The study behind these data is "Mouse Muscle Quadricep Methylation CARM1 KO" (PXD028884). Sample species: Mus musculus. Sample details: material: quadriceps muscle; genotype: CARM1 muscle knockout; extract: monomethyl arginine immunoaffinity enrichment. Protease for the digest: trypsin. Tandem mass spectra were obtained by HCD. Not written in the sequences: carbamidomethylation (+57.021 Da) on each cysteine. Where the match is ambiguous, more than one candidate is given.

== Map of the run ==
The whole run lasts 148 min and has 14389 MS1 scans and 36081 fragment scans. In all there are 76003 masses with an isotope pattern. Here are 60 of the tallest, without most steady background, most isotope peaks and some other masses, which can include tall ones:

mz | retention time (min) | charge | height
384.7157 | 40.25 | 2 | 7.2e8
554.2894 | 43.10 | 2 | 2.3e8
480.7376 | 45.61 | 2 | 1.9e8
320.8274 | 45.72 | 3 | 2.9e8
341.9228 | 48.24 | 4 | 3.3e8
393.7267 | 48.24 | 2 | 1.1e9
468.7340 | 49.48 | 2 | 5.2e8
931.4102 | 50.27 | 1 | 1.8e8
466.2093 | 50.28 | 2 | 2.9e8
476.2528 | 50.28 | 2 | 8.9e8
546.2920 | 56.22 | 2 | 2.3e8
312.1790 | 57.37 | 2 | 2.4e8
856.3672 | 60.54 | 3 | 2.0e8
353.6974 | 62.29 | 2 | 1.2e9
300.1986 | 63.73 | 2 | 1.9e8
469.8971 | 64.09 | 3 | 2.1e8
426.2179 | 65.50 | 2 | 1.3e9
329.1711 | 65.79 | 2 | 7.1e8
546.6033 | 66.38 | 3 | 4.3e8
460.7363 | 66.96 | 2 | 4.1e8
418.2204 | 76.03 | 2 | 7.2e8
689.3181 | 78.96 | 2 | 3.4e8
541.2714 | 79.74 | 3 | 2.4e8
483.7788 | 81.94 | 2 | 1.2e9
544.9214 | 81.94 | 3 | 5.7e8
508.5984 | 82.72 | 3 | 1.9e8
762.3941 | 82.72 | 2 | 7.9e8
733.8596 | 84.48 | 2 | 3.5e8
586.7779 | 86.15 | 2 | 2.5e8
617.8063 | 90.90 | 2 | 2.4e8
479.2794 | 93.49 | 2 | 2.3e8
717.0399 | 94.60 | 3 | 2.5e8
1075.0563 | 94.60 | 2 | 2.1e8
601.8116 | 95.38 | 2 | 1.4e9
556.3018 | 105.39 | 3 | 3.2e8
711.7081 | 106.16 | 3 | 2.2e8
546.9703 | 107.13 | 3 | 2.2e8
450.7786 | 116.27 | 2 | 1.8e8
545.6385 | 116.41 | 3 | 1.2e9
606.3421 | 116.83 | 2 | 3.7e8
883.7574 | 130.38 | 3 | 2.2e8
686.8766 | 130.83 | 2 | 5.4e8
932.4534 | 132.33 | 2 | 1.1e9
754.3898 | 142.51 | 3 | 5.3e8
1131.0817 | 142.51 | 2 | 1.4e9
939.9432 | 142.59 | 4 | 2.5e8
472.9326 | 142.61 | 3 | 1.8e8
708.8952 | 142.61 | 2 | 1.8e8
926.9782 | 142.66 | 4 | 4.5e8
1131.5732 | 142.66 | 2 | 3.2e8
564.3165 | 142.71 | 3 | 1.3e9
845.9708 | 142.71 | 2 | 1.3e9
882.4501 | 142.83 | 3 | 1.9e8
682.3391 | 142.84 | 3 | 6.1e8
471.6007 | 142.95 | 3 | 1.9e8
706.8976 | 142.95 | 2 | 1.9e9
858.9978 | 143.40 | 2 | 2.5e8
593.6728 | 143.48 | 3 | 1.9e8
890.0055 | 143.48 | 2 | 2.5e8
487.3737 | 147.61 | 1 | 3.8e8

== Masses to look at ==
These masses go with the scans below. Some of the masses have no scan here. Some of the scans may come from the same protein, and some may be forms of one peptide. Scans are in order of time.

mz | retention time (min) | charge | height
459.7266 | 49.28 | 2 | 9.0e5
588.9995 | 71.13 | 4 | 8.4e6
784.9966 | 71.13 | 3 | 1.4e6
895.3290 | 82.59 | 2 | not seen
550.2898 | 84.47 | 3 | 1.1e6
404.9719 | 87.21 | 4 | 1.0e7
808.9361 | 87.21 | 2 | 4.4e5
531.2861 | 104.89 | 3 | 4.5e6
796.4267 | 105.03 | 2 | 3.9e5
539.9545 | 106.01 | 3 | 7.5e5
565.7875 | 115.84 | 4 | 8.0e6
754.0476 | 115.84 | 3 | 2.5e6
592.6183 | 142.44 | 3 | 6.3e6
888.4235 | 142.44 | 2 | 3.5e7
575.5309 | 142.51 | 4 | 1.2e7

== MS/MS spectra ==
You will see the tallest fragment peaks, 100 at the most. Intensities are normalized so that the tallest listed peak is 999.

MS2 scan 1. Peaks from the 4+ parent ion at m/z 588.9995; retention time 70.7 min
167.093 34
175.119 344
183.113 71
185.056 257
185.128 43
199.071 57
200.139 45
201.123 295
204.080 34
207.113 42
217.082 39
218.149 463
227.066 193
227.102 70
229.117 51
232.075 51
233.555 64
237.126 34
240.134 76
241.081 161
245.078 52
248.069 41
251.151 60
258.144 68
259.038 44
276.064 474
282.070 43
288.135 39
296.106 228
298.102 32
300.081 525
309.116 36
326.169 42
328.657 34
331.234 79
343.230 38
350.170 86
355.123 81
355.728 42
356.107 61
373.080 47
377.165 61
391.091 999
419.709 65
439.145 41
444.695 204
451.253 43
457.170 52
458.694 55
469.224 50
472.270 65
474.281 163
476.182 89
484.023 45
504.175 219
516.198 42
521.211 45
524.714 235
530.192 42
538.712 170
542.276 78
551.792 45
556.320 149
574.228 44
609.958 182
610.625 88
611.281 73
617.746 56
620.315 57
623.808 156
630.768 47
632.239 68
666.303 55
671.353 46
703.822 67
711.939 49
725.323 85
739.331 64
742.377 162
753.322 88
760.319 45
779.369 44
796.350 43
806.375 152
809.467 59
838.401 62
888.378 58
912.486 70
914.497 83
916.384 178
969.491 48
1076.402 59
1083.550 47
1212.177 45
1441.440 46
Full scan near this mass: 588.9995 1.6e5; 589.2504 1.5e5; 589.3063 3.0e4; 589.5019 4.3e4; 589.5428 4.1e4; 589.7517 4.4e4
Labelled peaks:
218.149  y2
331.234  y3
809.467  y8
1083.550  y10
542.276  y10++
623.808  y11++
703.822  y12++
276.064  b2
391.091  b3
504.175  b4
632.239  b5
200.139  y2-H2O
201.123  y2-NH3
373.080  b3-H2O
248.069  a2
476.182  a4
Best hit: DCDLQEDACYNCGR[Methyl]GGHIAK 80%
From: Isoform 2 of CCHC-type zinc finger nucleic acid binding protein (Cnbp, P53996-2) (or a close relative), if the peptide is right

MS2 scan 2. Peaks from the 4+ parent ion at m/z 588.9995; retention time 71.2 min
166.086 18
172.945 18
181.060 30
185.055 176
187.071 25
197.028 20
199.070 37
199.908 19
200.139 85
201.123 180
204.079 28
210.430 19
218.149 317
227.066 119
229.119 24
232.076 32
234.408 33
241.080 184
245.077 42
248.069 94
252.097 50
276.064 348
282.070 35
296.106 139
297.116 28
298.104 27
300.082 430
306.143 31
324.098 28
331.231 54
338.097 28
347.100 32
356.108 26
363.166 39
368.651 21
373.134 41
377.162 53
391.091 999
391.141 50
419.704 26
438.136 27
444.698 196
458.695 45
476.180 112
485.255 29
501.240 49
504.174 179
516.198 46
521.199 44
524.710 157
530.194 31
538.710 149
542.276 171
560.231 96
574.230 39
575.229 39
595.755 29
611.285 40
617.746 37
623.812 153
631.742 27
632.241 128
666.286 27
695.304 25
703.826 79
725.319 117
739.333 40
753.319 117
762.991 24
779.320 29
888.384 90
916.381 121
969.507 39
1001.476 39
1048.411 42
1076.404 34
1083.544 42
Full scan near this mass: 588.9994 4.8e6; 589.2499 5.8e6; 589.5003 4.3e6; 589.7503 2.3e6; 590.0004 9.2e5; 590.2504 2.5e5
Labelled peaks:
218.149  y2
331.231  y3
969.507  y9
485.255  y9++
1083.544  y10
542.276  y10++
623.812  y11++
703.826  y12++
739.333  y13++
276.064  b2
391.091  b3
504.174  b4
632.241  b5
200.139  y2-H2O
201.123  y2-NH3
695.304  y12-NH3++
248.069  a2
476.180  a4
187.071  int(DA)
204.079  int(AC-CO)
227.066  int(ED-H2O)
229.119  int(DL)
232.076  int(AC)
245.077  int(ED)
296.106  int(CY-CO)
324.098  int(CY)
347.100  int(DAC)
373.134  int(QED)
Best hit: DCDLQEDACYNCGR[Methyl]GGHIAK 85%
From: Isoform 2 of CCHC-type zinc finger nucleic acid binding protein (Cnbp, P53996-2) (or a close relative)

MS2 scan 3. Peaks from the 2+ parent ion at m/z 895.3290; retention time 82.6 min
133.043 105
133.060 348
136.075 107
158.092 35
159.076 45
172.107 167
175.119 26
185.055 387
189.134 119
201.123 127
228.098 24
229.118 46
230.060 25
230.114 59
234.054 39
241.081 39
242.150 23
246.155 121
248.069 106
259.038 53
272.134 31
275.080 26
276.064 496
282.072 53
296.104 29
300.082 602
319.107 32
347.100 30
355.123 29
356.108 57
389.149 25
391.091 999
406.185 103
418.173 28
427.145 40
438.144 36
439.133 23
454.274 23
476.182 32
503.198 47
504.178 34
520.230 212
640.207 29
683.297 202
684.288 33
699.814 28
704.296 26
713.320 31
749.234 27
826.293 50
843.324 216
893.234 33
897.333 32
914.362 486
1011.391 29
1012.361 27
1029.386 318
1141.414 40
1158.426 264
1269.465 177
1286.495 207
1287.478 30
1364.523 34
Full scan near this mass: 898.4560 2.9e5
Compared with scan 2, this peptide measures about 563.33 Da lighter. Shared peaks include that scan's b2, b3 and b4. Moved by the same mass: that scan's y9 to 406.185 (y3 here), y10 to 520.230 (y4 here).
Labelled peaks:
189.134  y1
246.155  y2
406.185  y3
520.230  y4
683.297  y5
843.324  y6
914.362  y7
1029.386  y8
1158.426  y9
1286.495  y10
276.064  b2
391.091  b3
504.178  b4
172.107  y1-NH3
503.198  y4-NH3
826.293  y6-NH3
897.333  y7-NH3
1011.391  y8-H2O
1012.361  y8-NH3
1141.414  y9-NH3
1269.465  y10-NH3
248.069  a2
476.182  a4
201.123  int(DL-CO)
229.118  int(DL)
242.150  int(LQ)
275.080  int(NC)
347.100  int(DAC)
389.149  int(CDL)
438.144  int(CYN)
133.043  immonium C(cam)
136.075  immonium Y
Best hit: DCDLQEDACYNCGR[Methyl] 85%
From: Isoform 2 of CCHC-type zinc finger nucleic acid binding protein (Cnbp, P53996-2) (or a close relative)

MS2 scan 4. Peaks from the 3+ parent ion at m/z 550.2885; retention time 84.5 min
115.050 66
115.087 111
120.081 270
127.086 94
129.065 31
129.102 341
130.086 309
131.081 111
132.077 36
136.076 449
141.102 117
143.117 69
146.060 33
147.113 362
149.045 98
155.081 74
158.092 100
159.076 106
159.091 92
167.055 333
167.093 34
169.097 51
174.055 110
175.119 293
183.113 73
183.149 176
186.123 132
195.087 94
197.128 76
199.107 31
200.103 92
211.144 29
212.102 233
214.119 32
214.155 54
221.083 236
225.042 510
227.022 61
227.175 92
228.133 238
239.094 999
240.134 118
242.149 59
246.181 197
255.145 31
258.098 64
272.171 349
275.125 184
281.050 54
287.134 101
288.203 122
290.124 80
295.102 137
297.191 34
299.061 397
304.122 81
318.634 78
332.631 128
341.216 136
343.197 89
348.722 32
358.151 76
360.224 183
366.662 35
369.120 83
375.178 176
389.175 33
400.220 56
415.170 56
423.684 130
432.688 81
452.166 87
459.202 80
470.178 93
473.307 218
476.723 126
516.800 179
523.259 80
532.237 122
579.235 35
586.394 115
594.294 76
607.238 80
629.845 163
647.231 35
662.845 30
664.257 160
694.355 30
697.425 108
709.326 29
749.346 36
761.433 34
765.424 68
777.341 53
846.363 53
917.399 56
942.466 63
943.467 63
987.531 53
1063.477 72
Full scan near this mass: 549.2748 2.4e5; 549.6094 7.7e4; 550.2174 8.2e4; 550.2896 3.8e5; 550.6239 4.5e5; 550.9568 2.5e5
Labelled peaks:
147.113  y1
246.181  y2
360.224  y3
473.307  y4
586.394  y5
470.178  b3
607.238  b4
304.122  b4++
664.257  b5
332.631  b5++
777.341  b6
389.175  b6++
432.688  b7++
1063.477  b9
532.237  b9++
129.102  y1-H2O
130.086  y1-NH3
343.197  y3-NH3
697.425  y6-NH3
452.166  b3-H2O
647.231  b5-NH3
846.363  b7-H2O
423.684  b7-H2O++
917.399  b8-H2O
459.202  b8-H2O++
749.346  a6
287.134  int(SAQ)
341.216  int(ILN)
400.220  int(LSAQ)
159.091  immonium W
Best hit: NW[Dioxidation]HHGLSAQILNVK 85%
From: Isoform 5 of LIM domain-binding protein 3 (Ldb3, Q9JKS4-5)

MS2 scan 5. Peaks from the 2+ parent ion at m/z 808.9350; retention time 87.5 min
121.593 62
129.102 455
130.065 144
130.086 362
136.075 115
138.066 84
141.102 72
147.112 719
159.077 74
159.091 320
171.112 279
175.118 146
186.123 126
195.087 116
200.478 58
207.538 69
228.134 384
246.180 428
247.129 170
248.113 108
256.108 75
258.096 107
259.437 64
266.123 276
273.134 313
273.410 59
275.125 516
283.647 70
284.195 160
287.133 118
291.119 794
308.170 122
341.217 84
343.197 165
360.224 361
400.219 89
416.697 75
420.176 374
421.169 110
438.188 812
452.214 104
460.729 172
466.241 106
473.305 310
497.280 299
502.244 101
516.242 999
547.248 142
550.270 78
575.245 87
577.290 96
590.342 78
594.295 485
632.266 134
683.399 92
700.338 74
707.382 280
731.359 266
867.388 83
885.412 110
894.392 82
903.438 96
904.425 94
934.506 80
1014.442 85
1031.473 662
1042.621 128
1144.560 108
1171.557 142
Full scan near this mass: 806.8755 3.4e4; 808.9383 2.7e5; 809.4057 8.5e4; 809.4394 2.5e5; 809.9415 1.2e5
Relative to scan 4, the neutral mass is about 31.99 Da lighter. The peaks in common include that scan's y1, y2, y3 and y4. Moved by the same mass, divided by the ion's charge: scan 4's b3 to 438.188, b4 to 575.245, b5 to 632.266, b7++ to 416.697, b9 to 1031.473.
Labelled peaks:
147.112  y1
246.180  y2
360.224  y3
473.305  y4
1042.621  y10
590.342  y11++
438.188  b3
575.245  b4
632.266  b5
416.697  b7++
452.214  b8++
1031.473  b9
516.242  b9++
1144.560  b10
129.102  y1-H2O
130.086  y1-NH3
343.197  y3-NH3
420.176  b3-H2O
885.412  b8-H2O
1014.442  b9-NH3
273.134  a2
547.248  a4
159.077  int(SA)
171.112  int(GL)
195.087  int(HG)
228.134  int(LN)
247.129  int(HH-CO)
275.125  int(HH)
287.133  int(SAQ)
308.170  int(HGL)
341.217  int(ILN)
400.219  int(LSAQ)
159.091  immonium W
Best hit: NWHHGLSAQILNVK 99%
From: Isoform 5 of LIM domain-binding protein 3 (Ldb3, Q9JKS4-5)

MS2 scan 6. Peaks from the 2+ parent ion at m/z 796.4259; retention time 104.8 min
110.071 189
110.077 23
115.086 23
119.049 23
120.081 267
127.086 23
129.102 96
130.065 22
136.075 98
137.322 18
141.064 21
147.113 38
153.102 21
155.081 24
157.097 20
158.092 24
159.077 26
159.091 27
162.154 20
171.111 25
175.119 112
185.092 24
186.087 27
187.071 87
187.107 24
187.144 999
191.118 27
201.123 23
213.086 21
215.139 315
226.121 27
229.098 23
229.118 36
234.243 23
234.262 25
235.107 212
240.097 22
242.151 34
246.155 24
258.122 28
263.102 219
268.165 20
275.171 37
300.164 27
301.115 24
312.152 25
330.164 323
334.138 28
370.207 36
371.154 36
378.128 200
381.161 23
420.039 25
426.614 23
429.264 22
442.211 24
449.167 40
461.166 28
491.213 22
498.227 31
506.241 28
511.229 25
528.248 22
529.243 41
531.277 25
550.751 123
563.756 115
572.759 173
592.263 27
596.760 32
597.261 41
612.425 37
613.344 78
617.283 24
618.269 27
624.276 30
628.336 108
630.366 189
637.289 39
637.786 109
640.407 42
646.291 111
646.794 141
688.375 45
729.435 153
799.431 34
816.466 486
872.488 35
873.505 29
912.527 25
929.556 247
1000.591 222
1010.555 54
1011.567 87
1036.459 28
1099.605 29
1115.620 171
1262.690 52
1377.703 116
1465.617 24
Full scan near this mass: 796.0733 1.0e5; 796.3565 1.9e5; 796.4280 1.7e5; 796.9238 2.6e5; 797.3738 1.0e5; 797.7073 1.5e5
Labelled peaks:
147.113  y1
275.171  y3
630.366  y6
729.435  y7
816.466  y8
929.556  y9
1000.591  y10
1115.620  y11
1262.690  y12
1377.703  y13
215.139  b2
330.164  b3
592.263  b5
129.102  y1-H2O
201.123  y2-NH3
613.344  y6-NH3
799.431  y8-NH3
912.527  y9-NH3
312.152  b3-H2O
187.144  a2
157.097  int(VG)
158.092  int(GQ-CO)
159.077  int(DA-CO)
186.087  int(GQ)
187.071  int(DA)
187.107  int(SV)
229.118  int(LD)
235.107  int(DF-CO)
263.102  int(DF)
334.138  int(FDA)
378.128  int(DFD)
449.167  int(DFDA)
491.213  int(LDFD)
120.081  immonium F
Best hit: TLDFDALSVGQR[Methyl]GAK 85%
From: Dihydropyrimidinase-like 3 (Dpysl3, E9PWE8)

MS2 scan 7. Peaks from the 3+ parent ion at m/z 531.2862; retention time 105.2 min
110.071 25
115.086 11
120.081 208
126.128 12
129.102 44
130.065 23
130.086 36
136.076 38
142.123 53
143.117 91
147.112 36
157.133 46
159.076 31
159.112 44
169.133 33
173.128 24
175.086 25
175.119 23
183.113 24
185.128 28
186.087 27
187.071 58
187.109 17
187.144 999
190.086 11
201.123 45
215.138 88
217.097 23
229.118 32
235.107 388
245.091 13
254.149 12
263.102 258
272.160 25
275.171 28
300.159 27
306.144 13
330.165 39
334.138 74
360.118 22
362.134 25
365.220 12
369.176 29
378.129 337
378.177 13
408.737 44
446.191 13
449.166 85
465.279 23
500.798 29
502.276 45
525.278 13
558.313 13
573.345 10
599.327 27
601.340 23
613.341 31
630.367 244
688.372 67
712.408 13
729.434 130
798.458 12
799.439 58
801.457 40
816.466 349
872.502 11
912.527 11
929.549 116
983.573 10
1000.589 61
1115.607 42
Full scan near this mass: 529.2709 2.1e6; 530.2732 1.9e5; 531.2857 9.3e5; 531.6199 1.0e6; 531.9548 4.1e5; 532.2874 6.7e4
Same neutral mass as scan 6, at another charge and at about the same time. Shared peaks include that scan's y1, y3, y6, y7, y8, y9, y10 and y11.
Labelled peaks:
147.112  y1
275.171  y3
573.345  y5
630.367  y6
729.434  y7
365.220  y7++
816.466  y8
408.737  y8++
929.549  y9
465.279  y9++
1000.589  y10
500.798  y10++
1115.607  y11
558.313  y11++
215.138  b2
330.165  b3
129.102  y1-H2O
130.086  y1-NH3
201.123  y2-NH3
613.341  y6-NH3
712.408  y7-NH3
798.458  y8-H2O
799.439  y8-NH3
912.527  y9-NH3
187.144  a2
525.278  prec-H2O+++
157.133  int(AL-CO)
159.076  int(DA-CO)
159.112  int(SV-CO)
185.128  int(AL)
186.087  int(GQ)
187.071  int(DA)
187.109  int(SV)
229.118  int(LD)
235.107  int(DF-CO)
254.149  int(ALS-H2O)
263.102  int(DF)
272.160  int(ALS)
334.138  int(FDA)
378.129  int(DFD)
449.166  int(DFDA)
120.081  immonium F
Best hit: TLDFDALSVGQR[Methyl]GAK 85%
From: Dihydropyrimidinase-like 3 (Dpysl3, E9PWE8)

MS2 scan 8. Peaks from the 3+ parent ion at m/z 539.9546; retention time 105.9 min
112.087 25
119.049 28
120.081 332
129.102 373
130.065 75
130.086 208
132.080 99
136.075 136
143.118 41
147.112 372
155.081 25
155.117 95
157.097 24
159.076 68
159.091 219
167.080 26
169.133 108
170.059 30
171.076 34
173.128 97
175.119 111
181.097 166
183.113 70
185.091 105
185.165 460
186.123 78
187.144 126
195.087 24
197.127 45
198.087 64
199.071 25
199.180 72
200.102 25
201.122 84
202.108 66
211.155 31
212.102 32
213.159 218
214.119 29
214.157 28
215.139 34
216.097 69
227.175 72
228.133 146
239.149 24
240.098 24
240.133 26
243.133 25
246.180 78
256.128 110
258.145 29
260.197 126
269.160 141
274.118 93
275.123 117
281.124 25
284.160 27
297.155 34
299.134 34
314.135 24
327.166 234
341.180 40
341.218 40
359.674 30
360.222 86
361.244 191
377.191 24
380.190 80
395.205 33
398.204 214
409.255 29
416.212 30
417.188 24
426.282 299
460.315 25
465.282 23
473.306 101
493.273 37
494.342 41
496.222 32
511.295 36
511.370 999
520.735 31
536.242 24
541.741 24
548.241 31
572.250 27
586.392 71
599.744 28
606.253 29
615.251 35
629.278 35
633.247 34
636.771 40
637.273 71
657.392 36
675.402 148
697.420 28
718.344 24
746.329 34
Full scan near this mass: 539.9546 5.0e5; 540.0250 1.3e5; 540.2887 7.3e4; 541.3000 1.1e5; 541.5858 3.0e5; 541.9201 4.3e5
Against scan 5, the neutral mass is about 0.99 Da heavier. Recurring here: scan 5's y1, y2, y3 and y4. Moved by the same mass, divided by the ion's charge: that scan's b5 to 633.247, b7++ to 417.188.
Labelled peaks:
147.112  y1
246.180  y2
360.222  y3
473.306  y4
586.392  y5
633.247  b5
746.329  b6
417.188  b7++
129.102  y1-H2O
130.086  y1-NH3
697.420  y6-NH3
274.118  a2
159.091  immonium W
Best hit: N[Deamidated]WHHGLSAQILNVK 90%
From: Isoform 5 of LIM domain-binding protein 3 (Ldb3, Q9JKS4-5)

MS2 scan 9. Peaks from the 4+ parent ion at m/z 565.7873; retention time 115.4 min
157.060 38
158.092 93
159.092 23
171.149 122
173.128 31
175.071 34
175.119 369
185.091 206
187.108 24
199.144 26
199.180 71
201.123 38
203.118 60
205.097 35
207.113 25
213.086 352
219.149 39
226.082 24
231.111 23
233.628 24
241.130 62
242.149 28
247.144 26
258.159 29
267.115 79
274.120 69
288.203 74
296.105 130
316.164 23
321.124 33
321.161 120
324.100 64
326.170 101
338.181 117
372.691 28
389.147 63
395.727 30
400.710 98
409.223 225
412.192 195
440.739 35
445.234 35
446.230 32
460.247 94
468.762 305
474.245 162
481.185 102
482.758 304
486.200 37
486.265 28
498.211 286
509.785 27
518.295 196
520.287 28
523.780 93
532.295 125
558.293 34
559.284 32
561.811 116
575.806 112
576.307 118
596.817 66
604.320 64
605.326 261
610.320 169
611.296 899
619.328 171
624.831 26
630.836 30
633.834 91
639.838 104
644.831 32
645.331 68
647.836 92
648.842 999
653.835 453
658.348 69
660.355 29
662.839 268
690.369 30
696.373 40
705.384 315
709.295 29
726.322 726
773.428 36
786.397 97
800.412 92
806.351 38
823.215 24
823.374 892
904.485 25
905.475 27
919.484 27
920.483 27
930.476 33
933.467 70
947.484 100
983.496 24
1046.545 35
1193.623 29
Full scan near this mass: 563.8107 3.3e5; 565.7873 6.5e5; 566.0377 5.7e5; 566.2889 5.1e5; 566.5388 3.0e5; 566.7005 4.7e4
Labelled peaks:
175.119  y1
338.181  y2
498.211  y3
611.296  y4
726.322  y5
823.374  y6
412.192  y6++
258.159  b2
158.092  b3++
409.223  b7++
482.758  b8++
532.295  b9++
575.806  b10++
619.328  b11++
662.839  b12++
481.185  y3-NH3
709.295  y5-NH3
806.351  y6-NH3
241.130  b2-NH3
800.412  b7-NH3
400.710  b7-NH3++
947.484  b8-NH3
474.245  b8-NH3++
1046.545  b9-NH3
523.780  b9-NH3++
610.320  b11-H2O++
653.835  b12-H2O++
157.060  int(SS-H2O)
173.128  int(SL-CO)
175.071  int(SS)
185.091  int(PD-CO)
187.108  int(VS)
201.123  int(SL)
205.097  int(GF)
213.086  int(PD)
219.149  int(FV-CO)
247.144  int(FV)
274.120  int(IC)
296.105  int(CY-CO)
324.100  int(CY)
326.170  int(LPD)
389.147  int(DIC)
486.200  int(PDIC)
576.307  b10++ M+1
Best hit: SR[Methyl]GR[Methyl]GFQFVSSSLPDICYR 85%
From: Isoform 2 of CCHC-type zinc finger nucleic acid binding protein (Cnbp, P53996-2)

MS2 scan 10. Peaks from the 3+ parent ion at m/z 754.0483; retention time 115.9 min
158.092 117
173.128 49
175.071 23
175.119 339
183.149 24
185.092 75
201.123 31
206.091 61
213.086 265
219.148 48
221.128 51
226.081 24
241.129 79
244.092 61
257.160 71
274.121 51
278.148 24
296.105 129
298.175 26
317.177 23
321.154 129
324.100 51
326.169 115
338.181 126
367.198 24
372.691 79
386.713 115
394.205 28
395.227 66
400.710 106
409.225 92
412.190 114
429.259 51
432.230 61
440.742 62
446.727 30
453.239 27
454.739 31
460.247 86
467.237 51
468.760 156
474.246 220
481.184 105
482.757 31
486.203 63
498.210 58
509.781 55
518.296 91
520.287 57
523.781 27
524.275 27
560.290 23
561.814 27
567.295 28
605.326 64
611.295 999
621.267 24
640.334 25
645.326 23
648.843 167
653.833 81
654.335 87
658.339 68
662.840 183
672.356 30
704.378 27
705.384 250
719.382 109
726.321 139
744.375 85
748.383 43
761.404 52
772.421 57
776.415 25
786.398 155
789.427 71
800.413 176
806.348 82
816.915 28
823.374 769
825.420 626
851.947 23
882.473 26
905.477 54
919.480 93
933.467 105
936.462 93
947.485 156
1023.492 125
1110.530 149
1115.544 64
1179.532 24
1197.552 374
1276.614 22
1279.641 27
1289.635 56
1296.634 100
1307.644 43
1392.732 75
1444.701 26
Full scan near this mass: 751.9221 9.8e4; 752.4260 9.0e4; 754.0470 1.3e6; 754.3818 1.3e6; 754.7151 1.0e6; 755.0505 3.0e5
Same neutral mass as scan 9, in a different charge state. Shared peaks include that scan's b12++, y1, y2, y3, y4, y5, y6 and y6++.
Labelled peaks:
175.119  y1
338.181  y2
498.210  y3
611.295  y4
726.321  y5
823.374  y6
412.190  y6++
936.462  y7
1023.492  y8
1110.530  y9
1197.552  y10
1296.634  y11
158.092  b3++
409.225  b7++
482.757  b8++
662.840  b12++
719.382  b13++
825.420  b15++
321.154  y2-NH3
481.184  y3-NH3
806.348  y6-NH3
1179.532  y10-H2O
241.129  b2-NH3
672.356  b6-NH3
800.413  b7-NH3
400.710  b7-NH3++
947.485  b8-NH3
474.246  b8-NH3++
523.781  b9-NH3++
567.295  b10-NH3++
1307.644  b12-NH3
653.833  b12-H2O++
816.915  b15-NH3++
173.128  int(SL-CO)
175.071  int(SS)
185.092  int(PD-CO)
201.123  int(SL)
213.086  int(PD)
274.121  int(IC)
296.105  int(CY-CO)
298.175  int(SLP)
324.100  int(CY)
326.169  int(LPD)
486.203  int(PDIC)
654.335  b12-H2O++ M+1
Best hit: SR[Methyl]GR[Methyl]GFQFVSSSLPDICYR 80%
From: Isoform 2 of CCHC-type zinc finger nucleic acid binding protein (Cnbp, P53996-2), if the peptide is right

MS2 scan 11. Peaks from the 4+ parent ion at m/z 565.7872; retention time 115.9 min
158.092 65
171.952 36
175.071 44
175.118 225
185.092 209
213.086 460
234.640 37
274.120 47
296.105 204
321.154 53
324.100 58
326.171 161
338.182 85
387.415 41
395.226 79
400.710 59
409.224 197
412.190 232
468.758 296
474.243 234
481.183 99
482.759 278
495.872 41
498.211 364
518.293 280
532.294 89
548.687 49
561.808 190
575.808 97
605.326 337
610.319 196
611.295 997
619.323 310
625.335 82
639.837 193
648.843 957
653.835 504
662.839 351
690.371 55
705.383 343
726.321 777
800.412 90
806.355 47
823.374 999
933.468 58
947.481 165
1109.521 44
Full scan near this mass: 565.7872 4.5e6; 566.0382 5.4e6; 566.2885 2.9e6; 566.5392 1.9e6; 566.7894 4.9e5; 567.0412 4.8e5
Same precursor as scan 9. The peaks in common include scan 9's b12++, y1, y2, y3, y4, y5, y6 and y6++.
Labelled peaks:
175.118  y1
338.182  y2
498.211  y3
611.295  y4
726.321  y5
823.374  y6
412.190  y6++
158.092  b3++
409.224  b7++
482.759  b8++
532.294  b9++
575.808  b10++
619.323  b11++
662.839  b12++
321.154  y2-NH3
481.183  y3-NH3
806.355  y6-NH3
800.412  b7-NH3
400.710  b7-NH3++
947.481  b8-NH3
474.243  b8-NH3++
610.319  b11-H2O++
653.835  b12-H2O++
175.071  int(SS)
185.092  int(PD-CO)
213.086  int(PD)
274.120  int(IC)
296.105  int(CY-CO)
324.100  int(CY)
326.171  int(LPD)
Best hit: SR[Methyl]GR[Methyl]GFQFVSSSLPDICYR 75%
From: Isoform 2 of CCHC-type zinc finger nucleic acid binding protein (Cnbp, P53996-2), if the peptide is right

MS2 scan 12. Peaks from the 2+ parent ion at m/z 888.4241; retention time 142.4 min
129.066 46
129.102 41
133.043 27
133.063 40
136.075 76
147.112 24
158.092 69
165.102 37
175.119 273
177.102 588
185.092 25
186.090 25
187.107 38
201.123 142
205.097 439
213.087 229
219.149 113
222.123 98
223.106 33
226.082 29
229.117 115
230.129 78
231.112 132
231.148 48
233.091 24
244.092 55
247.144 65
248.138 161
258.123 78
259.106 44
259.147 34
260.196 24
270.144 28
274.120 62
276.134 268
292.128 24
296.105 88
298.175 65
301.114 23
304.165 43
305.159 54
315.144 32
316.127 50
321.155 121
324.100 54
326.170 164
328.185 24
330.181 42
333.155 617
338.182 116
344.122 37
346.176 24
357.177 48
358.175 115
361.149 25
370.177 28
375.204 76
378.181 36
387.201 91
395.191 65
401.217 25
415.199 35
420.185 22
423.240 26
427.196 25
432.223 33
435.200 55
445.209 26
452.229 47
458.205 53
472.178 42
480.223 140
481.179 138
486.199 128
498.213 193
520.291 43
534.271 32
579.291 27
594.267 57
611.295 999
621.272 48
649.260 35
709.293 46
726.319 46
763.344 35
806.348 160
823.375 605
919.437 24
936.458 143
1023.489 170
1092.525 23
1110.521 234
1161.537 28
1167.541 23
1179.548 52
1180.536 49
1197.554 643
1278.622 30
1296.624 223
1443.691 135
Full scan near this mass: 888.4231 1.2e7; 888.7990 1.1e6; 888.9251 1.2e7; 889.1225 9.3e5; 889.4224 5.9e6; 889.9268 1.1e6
Against scan 9, this peptide measures about 484.29 Da lighter. The peaks in common include scan 9's y1, y2, y3, y4, y5 and y6.
Labelled peaks:
175.119  y1
338.182  y2
498.213  y3
611.295  y4
726.319  y5
823.375  y6
936.458  y7
1023.489  y8
1110.521  y9
1197.554  y10
1296.624  y11
1443.691  y12
205.097  b2
333.155  b3
480.223  b4
579.291  b5
158.092  y1-NH3
321.155  y2-NH3
594.267  y4-NH3
709.293  y5-NH3
806.348  y6-NH3
919.437  y7-NH3
1179.548  y10-H2O
1180.536  y10-NH3
315.144  b3-H2O
316.127  b3-NH3
177.102  a2
305.159  a3
452.229  a4
185.092  int(PD-CO)
187.107  int(VS)
201.123  int(SL)
213.087  int(PD)
219.149  int(FV-CO)
229.117  int(DI)
247.144  int(FV)
248.138  int(FQ-CO)
274.120  int(IC)
276.134  int(FQ)
296.105  int(CY-CO)
298.175  int(SLP)
324.100  int(CY)
326.170  int(LPD)
375.204  int(QFV)
486.199  int(PDIC)
649.260  int(PDICY)
133.043  immonium C(cam)
136.075  immonium Y
Best hit: GFQFVSSSLPDICYR 99%
From: Isoform 2 of CCHC-type zinc finger nucleic acid binding protein (Cnbp, P53996-2) (or a close relative)

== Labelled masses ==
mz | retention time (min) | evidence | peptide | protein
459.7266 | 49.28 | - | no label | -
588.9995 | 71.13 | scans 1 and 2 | DCDLQEDACYNCGR[Methyl]GGHIAK | Cnbp (or a close relative)
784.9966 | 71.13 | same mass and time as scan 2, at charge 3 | DCDLQEDACYNCGR[Methyl]GGHIAK | Cnbp (or a close relative)
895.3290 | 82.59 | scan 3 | DCDLQEDACYNCGR[Methyl] | Cnbp (or a close relative)
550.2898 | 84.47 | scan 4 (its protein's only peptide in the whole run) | NW[Dioxidation]HHGLSAQILNVK | Ldb3 (rests on one peptide)
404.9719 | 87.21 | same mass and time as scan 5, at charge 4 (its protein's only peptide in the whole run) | NWHHGLSAQILNVK | Ldb3 (rests on one peptide)
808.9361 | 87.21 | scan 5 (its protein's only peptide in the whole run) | NWHHGLSAQILNVK | Ldb3 (rests on one peptide)
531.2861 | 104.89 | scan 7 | TLDFDALSVGQR[Methyl]GAK | Dpysl3
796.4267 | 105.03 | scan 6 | TLDFDALSVGQR[Methyl]GAK | Dpysl3
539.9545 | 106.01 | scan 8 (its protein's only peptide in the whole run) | N[Deamidated]WHHGLSAQILNVK | Ldb3 (rests on one peptide)
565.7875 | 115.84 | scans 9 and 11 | SR[Methyl]GR[Methyl]GFQFVSSSLPDICYR | Cnbp
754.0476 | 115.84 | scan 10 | SR[Methyl]GR[Methyl]GFQFVSSSLPDICYR (uncertain) | Cnbp, if the peptide is right
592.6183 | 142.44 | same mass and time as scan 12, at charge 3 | GFQFVSSSLPDICYR | Cnbp (or a close relative)
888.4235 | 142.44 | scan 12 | GFQFVSSSLPDICYR | Cnbp (or a close relative)
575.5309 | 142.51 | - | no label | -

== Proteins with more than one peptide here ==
- Scans 2, 3, 9 and 12: 4 peptides of Isoform 2 of CCHC-type zinc finger nucleic acid binding protein (Cnbp, P53996-2). These scans cover residues 31-49 and 59-78 of its 170 residues. 3 of the peptides could also come from a close relative. Scans 1, 10 and 11 may belong here too.